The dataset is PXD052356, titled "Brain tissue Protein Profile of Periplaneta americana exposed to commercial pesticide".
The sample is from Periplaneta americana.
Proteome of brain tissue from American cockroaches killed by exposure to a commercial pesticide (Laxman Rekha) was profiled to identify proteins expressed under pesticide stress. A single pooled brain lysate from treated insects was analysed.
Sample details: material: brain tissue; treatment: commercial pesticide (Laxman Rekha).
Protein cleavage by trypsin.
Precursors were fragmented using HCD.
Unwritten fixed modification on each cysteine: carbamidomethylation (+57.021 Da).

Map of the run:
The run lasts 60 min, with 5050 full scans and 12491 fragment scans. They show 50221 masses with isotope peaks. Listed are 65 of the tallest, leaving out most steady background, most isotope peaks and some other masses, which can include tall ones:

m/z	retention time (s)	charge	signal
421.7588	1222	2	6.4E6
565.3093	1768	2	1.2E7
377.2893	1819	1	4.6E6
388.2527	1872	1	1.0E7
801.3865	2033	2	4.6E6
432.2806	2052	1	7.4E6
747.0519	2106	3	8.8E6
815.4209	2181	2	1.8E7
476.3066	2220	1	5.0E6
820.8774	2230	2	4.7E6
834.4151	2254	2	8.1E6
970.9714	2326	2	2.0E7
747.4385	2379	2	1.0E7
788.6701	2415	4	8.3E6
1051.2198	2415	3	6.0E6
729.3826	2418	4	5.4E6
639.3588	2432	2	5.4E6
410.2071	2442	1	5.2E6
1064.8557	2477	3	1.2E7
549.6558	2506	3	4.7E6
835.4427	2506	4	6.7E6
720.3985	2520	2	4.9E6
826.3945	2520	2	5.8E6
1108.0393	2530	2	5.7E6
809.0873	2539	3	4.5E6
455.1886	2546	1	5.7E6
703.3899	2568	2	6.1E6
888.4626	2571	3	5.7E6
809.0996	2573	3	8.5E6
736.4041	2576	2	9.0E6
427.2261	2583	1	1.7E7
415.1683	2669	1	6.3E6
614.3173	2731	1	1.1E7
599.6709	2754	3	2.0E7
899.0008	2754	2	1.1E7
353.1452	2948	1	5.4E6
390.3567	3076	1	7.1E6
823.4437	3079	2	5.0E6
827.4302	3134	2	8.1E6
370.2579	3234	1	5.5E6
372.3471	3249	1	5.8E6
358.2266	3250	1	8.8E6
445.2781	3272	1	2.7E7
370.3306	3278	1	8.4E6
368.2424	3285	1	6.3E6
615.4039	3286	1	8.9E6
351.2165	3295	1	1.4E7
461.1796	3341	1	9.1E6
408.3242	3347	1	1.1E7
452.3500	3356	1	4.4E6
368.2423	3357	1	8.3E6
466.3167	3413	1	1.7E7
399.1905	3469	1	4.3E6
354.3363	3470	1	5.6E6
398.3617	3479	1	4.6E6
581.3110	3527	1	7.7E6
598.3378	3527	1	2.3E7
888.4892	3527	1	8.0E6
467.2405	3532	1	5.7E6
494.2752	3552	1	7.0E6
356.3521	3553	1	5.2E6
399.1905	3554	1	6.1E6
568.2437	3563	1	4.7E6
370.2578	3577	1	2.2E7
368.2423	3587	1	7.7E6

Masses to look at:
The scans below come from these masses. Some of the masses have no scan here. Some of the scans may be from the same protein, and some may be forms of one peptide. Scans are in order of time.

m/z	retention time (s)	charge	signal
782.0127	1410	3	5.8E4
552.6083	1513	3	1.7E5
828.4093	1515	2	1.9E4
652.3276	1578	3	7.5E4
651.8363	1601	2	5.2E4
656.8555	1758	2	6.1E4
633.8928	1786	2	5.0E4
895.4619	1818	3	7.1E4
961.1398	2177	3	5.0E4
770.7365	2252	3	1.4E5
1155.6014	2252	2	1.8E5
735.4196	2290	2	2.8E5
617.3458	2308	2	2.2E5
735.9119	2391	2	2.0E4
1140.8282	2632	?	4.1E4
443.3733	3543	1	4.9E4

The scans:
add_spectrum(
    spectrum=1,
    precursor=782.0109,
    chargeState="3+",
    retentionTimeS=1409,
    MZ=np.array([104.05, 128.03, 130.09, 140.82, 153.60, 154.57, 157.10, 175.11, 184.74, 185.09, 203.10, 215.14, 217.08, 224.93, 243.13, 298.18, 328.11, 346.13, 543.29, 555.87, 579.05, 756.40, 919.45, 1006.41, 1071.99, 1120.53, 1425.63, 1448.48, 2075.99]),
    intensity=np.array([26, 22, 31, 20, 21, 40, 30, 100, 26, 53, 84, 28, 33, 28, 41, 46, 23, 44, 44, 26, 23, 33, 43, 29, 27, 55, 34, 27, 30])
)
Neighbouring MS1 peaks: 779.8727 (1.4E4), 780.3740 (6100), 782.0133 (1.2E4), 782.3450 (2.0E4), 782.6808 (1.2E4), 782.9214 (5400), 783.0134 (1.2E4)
Identified fragments:
104.05	imm(M)
130.09	y1-NH3
175.11	a2
185.09	b2-H2O
203.10	b2
215.14	internal TL
217.08	internal ES
243.13	internal LE
298.18	b3-H2O
543.29	y5
756.40	y7
919.45	y8
1006.41	b9
1120.53	y10
1425.63	y13
Best match: TTLEESEESSMSNYNVTSHAK (90%)
From: Lamin (ANN_09802, A0ABQ8TMN6)

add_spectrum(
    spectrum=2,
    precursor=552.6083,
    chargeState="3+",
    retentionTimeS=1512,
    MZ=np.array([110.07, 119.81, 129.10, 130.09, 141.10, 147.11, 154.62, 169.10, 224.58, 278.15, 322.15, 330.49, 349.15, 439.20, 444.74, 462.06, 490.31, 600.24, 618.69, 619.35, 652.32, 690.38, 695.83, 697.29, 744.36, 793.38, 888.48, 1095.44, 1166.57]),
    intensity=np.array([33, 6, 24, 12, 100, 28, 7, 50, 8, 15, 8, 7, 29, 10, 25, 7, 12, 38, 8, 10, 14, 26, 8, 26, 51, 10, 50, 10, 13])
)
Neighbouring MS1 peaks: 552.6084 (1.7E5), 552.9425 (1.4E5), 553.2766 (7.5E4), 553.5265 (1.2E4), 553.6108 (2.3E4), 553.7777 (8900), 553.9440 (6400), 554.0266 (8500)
Identified fragments:
110.07	imm(H)
129.10	y1-H2O
130.09	y1-NH3
141.10	a2
147.11	y1
169.10	b2
278.15	y2
322.15	internal PSH
444.74	y8++
490.31	y4
600.24	internal PSHYD
619.35	y5
652.32	y11++
690.38	y6
695.83	y12++
697.29	internal PPSHYD
744.36	y13++
888.48	y8
1166.57	y10
Best match: APPSHYDPTAEVLMK (99%)
From: Zasp-like motif domain-containing protein (ANN_14984, A0ABQ8SYF6)

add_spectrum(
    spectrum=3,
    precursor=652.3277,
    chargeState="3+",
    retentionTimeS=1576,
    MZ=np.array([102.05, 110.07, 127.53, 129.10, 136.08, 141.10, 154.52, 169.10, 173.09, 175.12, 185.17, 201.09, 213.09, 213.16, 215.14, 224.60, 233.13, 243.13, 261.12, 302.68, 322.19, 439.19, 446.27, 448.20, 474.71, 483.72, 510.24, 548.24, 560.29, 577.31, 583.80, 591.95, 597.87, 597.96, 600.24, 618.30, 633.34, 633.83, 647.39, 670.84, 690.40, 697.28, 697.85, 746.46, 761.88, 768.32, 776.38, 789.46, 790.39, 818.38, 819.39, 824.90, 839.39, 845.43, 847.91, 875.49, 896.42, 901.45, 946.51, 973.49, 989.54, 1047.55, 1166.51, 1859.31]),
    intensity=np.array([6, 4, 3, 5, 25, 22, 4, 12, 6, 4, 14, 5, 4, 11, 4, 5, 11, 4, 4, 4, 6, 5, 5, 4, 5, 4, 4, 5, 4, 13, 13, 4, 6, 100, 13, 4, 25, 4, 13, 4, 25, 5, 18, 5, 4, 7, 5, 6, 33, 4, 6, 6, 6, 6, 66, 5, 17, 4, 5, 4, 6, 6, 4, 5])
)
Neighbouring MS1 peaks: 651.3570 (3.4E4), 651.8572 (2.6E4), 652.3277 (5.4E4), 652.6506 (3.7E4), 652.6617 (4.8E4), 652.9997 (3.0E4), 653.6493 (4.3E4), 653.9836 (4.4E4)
Compared with scan 2, the neutral mass is about 299.16 Da heavier. Shared peaks include that scan's b2. Shifted by that mass, divided by the ion's charge: scan 2's y1 to 446.27 (y3 here), y2 to 577.31 (y4 here), y4 to 789.46 (y6 here), y6 to 989.54 (y8 here), y12++ to 845.43 (y14++ here).
Identified fragments:
102.05	imm(E)
110.07	imm(H)
129.10	y1-H2O
136.08	imm(Y)
141.10	a2
169.10	b2
446.27	y3
474.71	b9-H2O++
483.72	b9++
510.24	b10-H2O++
560.29	y4-NH3
577.31	y4
600.24	internal PSHYD
690.40	y5
768.32	b7
789.46	y6
845.43	y14++
896.42	b16-NH3++
989.54	y8
1166.51	b11
Best match: APPSHYDPTAEVLMK[Carbamyl]QK (75%); APPSHYDPTAEVLMKQK[Carbamyl] (10%)
From: Zasp-like motif domain-containing protein (ANN_14984, A0ABQ8SYF6)

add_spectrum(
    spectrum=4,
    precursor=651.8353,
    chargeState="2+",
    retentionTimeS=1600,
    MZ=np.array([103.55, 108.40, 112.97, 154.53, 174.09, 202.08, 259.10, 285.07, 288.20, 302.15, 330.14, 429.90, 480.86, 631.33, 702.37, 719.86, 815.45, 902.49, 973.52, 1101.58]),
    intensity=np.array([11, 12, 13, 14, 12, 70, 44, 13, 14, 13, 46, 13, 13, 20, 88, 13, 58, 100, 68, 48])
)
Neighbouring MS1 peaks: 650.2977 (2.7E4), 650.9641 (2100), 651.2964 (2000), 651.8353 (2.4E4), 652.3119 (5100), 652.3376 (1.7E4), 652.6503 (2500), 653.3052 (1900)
Identified fragments:
174.09	a2
202.08	b2
259.10	b3
288.20	y2
302.15	a4
330.14	b4
631.33	y5
702.37	y6
815.45	y7
902.49	y8
973.52	y9
1101.58	y11
Best match: NSGAASIAVDELR (99%)
From: Lamin (ANN_09802, A0ABQ8TMN6)

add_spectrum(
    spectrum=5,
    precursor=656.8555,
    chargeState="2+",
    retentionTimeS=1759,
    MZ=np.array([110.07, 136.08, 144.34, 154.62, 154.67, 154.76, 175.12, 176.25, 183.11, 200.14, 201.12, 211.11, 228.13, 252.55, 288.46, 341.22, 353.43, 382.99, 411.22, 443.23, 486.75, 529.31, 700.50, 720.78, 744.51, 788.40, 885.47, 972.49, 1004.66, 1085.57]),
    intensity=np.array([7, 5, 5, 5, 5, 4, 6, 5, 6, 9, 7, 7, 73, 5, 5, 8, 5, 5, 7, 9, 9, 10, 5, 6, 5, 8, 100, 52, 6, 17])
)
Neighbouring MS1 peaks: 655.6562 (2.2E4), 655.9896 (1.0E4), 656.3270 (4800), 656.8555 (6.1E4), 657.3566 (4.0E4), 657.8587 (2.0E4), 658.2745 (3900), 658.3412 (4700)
Identified fragments:
175.12	y1
183.11	internal IS-H2O
200.14	a2
201.12	internal IS
211.11	b2-NH3
228.13	b2
341.22	b3
411.22	b4-NH3
443.23	y8++
486.75	y9++
529.31	y5
788.40	y7
885.47	y8
972.49	y9
1085.57	y10
Best match: LNISPMQSPGIR (99%)
From: Lamin (ANN_09802, A0ABQ8TMN6)

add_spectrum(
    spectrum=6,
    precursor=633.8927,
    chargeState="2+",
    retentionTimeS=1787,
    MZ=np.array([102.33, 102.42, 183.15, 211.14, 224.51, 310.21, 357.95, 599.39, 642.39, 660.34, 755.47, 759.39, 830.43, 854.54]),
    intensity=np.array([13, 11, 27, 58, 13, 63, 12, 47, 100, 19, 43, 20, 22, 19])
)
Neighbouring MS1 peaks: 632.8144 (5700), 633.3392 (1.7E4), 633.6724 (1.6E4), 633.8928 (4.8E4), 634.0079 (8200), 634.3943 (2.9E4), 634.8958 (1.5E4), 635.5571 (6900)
Identified fragments:
310.21	internal PLV
642.39	y6
755.47	y7
854.54	y8
Best match: TTPLVLPGAK[Carbamyl]VK (30%); TTPLVLPGAKVK[Carbamyl] (5%); none of these (65%)
From: Zasp-like motif domain-containing protein (ANN_14984, A0ABQ8SYF6), if the peptide is right

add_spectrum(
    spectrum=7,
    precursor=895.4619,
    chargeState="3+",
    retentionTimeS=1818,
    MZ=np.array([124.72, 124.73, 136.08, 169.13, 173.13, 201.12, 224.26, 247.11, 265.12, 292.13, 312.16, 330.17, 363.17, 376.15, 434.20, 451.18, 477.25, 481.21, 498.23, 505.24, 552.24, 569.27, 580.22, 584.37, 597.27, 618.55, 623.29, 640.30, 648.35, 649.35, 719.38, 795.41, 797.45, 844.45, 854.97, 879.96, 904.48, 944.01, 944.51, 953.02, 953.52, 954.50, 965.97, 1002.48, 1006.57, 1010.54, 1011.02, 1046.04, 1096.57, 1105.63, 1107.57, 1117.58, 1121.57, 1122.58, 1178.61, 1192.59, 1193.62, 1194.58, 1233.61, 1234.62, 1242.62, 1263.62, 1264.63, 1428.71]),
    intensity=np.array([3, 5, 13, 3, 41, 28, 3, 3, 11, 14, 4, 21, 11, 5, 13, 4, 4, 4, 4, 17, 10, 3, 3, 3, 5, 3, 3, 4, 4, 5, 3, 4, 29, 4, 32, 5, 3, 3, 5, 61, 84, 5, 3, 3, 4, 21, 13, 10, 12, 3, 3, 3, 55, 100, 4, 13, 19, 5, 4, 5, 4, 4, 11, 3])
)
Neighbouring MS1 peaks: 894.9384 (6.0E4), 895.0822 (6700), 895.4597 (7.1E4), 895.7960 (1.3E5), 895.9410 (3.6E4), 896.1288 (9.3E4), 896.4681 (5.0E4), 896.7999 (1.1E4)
Identified fragments:
136.08	imm(Y)
173.13	a2
201.12	b2
312.16	b3-H2O
330.17	b3
451.18	internal YTAD
584.37	y6
797.45	y15++
854.97	y16++
904.48	y17++
944.01	y18-H2O++
944.51	y18-NH3++
953.02	y18++
953.52	y18++ M+1
1006.57	y9
1010.54	y19++
1046.04	y20++
1096.57	y21++
1105.63	y10
1233.61	y23-H2O++
1242.62	y23++
Best match: TVEYTADPVN[Deamidated]GFNAVVHREPAVVAK (98%)
From: HTH psq-type domain-containing protein (ANN_13468, A0ABQ8TJH2)

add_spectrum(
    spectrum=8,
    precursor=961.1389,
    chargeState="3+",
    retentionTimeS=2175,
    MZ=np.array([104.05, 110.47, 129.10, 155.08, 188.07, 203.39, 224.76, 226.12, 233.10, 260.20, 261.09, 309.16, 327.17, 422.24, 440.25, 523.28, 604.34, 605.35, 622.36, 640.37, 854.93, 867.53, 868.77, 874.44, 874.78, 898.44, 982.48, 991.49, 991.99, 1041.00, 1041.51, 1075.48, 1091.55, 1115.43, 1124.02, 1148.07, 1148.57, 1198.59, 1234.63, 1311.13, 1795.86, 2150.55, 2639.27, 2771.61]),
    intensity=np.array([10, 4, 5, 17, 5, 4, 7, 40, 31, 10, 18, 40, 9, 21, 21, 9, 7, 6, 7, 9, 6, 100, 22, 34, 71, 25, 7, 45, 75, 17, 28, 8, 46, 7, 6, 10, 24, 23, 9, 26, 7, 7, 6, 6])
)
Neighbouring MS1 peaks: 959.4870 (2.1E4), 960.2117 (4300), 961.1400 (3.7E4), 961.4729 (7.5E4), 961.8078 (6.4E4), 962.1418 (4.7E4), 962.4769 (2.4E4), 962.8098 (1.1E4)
Identified fragments:
104.05	imm(M)
129.10	y1-H2O
226.12	internal PGA
233.10	a2
260.20	y2
261.09	b2
327.17	internal PGAT
440.25	internal PGATI
854.93	y16++
867.53	y8
874.44	y25+++
874.78	y25+++ M+1
898.44	y17++
982.48	y18-H2O++
991.49	y18++
991.99	y18++ M+1
1041.00	y19++
1041.51	y19++ M+1
1091.55	y20++
1148.07	y21++
1148.57	y21++ M+1
1198.59	y22++
1795.86	y17
Best match: MEPGATITVWSSDSGQTHEPPSNIVLK (90%)
From: Lamin (ANN_09802, A0ABQ8TMN6)

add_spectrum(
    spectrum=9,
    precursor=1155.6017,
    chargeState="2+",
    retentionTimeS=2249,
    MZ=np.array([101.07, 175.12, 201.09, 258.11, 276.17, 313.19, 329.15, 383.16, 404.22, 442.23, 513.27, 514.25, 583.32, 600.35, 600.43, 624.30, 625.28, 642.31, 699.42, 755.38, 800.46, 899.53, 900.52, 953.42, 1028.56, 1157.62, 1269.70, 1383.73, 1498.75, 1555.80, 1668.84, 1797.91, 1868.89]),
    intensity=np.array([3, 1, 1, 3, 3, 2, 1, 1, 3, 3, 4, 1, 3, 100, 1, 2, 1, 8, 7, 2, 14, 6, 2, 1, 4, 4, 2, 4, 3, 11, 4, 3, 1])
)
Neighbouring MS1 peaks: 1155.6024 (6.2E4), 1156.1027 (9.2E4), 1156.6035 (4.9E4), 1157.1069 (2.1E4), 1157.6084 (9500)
Identified fragments:
101.07	imm(Q)
175.12	y1
201.09	internal EA
258.11	internal QE
276.17	y2
313.19	b3
329.15	internal QEA
404.22	y3
442.23	b4
513.27	b5
583.32	y5-NH3
600.35	y5
624.30	b6-H2O
625.28	b6-NH3
642.31	b6
699.42	y6
755.38	b7
800.46	y7
899.53	y8
1028.56	y9
1269.70	y11
1555.80	y14
1797.91	y16
Best match: ALQEAELGDNIQEVTVPVQTR (99%)
From: Zasp-like motif domain-containing protein (ANN_14984, A0ABQ8SYF6)

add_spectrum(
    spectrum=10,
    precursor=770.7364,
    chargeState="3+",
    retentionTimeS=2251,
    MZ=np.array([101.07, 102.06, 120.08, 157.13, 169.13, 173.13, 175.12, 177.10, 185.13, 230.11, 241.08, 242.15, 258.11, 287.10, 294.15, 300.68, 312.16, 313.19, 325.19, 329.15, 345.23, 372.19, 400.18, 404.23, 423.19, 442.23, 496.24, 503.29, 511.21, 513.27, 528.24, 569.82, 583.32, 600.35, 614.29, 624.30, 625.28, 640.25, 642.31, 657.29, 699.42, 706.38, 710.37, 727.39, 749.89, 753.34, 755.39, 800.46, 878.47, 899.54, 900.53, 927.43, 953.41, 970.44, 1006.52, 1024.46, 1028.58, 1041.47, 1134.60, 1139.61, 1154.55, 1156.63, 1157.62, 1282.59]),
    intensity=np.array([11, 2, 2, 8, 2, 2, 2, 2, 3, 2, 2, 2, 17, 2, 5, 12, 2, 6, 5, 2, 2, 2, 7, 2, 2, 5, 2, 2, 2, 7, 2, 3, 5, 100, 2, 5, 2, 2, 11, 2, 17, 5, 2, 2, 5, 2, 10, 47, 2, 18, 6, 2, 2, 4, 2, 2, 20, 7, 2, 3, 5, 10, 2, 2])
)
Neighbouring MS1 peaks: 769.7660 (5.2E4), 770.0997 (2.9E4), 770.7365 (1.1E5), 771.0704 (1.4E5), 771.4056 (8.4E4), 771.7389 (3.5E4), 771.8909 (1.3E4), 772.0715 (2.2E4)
Same neutral mass as scan 9, in a different charge state and at about the same time. Shared peaks include scan 9's b7, y1, y3, y5, y6, y7, y8 and y9.
Identified fragments:
101.07	imm(Q)
102.06	imm(E)
157.13	a2
175.12	y1
185.13	b2
230.11	internal QT
242.15	internal LQ
258.11	internal QE
287.10	internal GDN
300.68	y5++
313.19	b3
325.19	internal PVQ
329.15	internal QEA
400.18	internal LGDN
404.23	y3
442.23	b4
496.24	b5-NH3
503.29	y4
513.27	b5
569.82	y10-H2O++
583.32	y5-NH3
600.35	y5
624.30	b6-H2O
625.28	b6-NH3
642.31	b6
699.42	y6
755.39	b7
800.46	y7
899.54	y8
1024.46	b10-NH3
1028.58	y9
1139.61	y10-NH3
1156.63	y10
Best match: ALQEAELGDNIQEVTVPVQTR (99%)
From: Zasp-like motif domain-containing protein (ANN_14984, A0ABQ8SYF6)

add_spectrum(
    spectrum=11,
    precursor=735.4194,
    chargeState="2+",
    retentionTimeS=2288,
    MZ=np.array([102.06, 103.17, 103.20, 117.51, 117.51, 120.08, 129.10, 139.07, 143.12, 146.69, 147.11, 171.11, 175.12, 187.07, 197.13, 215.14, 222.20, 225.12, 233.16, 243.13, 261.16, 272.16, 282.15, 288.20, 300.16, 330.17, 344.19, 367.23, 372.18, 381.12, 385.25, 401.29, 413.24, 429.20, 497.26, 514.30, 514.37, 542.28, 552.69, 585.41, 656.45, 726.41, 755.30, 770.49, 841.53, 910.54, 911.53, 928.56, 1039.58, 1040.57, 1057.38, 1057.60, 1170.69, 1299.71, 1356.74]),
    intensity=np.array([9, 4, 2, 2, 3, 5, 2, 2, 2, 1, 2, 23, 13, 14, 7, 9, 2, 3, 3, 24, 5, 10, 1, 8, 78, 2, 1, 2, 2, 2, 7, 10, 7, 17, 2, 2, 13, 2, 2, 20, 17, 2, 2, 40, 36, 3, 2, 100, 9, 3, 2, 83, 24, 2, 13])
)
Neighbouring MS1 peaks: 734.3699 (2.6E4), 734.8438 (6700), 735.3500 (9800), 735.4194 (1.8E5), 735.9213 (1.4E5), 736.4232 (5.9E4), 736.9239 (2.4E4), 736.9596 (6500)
Identified fragments:
102.06	imm(E)
143.12	a2
171.11	b2
175.12	y1
187.07	internal GE
215.14	internal EL-CO
225.12	internal EL-H2O
243.13	internal EL
272.16	a3
282.15	b3-H2O
288.20	y2
300.16	b3
330.17	internal LES
372.18	internal ELE
385.25	a4
401.29	y3
413.24	b4
429.20	internal GELE
514.37	y4
542.28	b5
585.41	y5
656.45	y6
726.41	prec-H2O++
770.49	y7
841.53	y8
910.54	y9-H2O
911.53	y9-NH3
928.56	y9
1040.57	y10-NH3
1057.60	y10
1170.69	y11
1356.74	y13
Best match: IGELESANAALLIR (99%)
From: Lamin (ANN_09802, A0ABQ8TMN6)

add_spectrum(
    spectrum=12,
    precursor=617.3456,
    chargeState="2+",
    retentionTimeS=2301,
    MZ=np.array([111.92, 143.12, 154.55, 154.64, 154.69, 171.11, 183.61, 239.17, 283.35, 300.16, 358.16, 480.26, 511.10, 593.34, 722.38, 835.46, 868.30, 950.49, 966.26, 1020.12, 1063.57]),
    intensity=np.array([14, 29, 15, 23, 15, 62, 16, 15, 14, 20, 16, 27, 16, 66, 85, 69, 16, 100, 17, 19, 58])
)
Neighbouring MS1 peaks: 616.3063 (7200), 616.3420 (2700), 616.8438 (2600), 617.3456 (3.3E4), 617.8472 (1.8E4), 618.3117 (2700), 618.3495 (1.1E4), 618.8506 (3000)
Identified fragments:
143.12	a2
171.11	b2
300.16	internal ALD
358.16	internal DLE
480.26	y4
593.34	y5
722.38	y6
835.46	y7
950.49	y8
1063.57	y9
Best match: VALDLEIAAYR (99%)
From: Lamin (ANN_09802, A0ABQ8TMN6)

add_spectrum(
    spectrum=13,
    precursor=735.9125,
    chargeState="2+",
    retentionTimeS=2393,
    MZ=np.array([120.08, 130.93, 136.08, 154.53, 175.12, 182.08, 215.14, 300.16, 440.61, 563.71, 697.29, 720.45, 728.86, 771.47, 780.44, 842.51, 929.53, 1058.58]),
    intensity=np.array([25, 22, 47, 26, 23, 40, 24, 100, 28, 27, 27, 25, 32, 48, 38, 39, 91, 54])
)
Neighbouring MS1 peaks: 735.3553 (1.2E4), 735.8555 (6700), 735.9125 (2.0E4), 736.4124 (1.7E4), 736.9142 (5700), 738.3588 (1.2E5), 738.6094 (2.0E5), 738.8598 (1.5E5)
Against scan 11, this peptide measures about 0.99 Da heavier. Shared peaks include scan 11's b3 and y1. Shifted by that mass: scan 11's y7 to 771.47, y8 to 842.51, y9 to 929.53, y10 to 1058.58.
Identified fragments:
175.12	y1
300.16	b3
771.47	y7
842.51	y8
929.53	y9
1058.58	y10
Best match: IGELESAN[Deamidated]AALLIR (70%); none of these (30%)
From: Lamin (ANN_09802, A0ABQ8TMN6), if the peptide is right

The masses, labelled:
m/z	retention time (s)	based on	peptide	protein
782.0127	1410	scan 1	TTLEESEESSMSNYNVTSHAK	Lamin (A0ABQ8TMN6)
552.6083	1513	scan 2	APPSHYDPTAEVLMK	Zasp-like motif domain-containing protein (A0ABQ8SYF6)
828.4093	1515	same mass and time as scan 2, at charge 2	APPSHYDPTAEVLMK	Zasp-like motif domain-containing protein (A0ABQ8SYF6)
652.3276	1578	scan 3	APPSHYDPTAEVLMK[Carbamyl]QK (site uncertain)	Zasp-like motif domain-containing protein (A0ABQ8SYF6)
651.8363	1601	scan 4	NSGAASIAVDELR	Lamin (A0ABQ8TMN6)
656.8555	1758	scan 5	LNISPMQSPGIR	Lamin (A0ABQ8TMN6)
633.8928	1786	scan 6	TTPLVLPGAK[Carbamyl]VK (only a guess)	Zasp-like motif domain-containing protein (A0ABQ8SYF6), if the peptide is right
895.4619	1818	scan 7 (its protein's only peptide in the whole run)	TVEYTADPVN[Deamidated]GFNAVVHREPAVVAK	HTH psq-type domain-containing protein (A0ABQ8TJH2) (rests on one peptide)
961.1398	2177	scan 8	MEPGATITVWSSDSGQTHEPPSNIVLK	Lamin (A0ABQ8TMN6)
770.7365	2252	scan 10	ALQEAELGDNIQEVTVPVQTR	Zasp-like motif domain-containing protein (A0ABQ8SYF6)
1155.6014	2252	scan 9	ALQEAELGDNIQEVTVPVQTR	Zasp-like motif domain-containing protein (A0ABQ8SYF6)
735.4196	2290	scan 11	IGELESANAALLIR	Lamin (A0ABQ8TMN6)
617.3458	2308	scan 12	VALDLEIAAYR	Lamin (A0ABQ8TMN6)
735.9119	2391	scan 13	IGELESAN[Deamidated]AALLIR (uncertain)	Lamin (A0ABQ8TMN6), if the peptide is right
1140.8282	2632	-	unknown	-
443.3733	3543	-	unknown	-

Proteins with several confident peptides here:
- Scans 1, 4, 5, 8, 11 and 12: 6 peptides of Lamin (ANN_09802, A0ABQ8TMN6). These scans cover residues 162-174, 187-200, 248-258, 268-279, 299-319 and 370-396 of its 465 residues. Scan 13 may belong here too.
- Scans 2, 3, 9 and 10: 3 peptides of Zasp-like motif domain-containing protein (ANN_14984, A0ABQ8SYF6). These scans cover residues 68-84 and 150-170 of its 216 residues. Scan 6 may belong here too.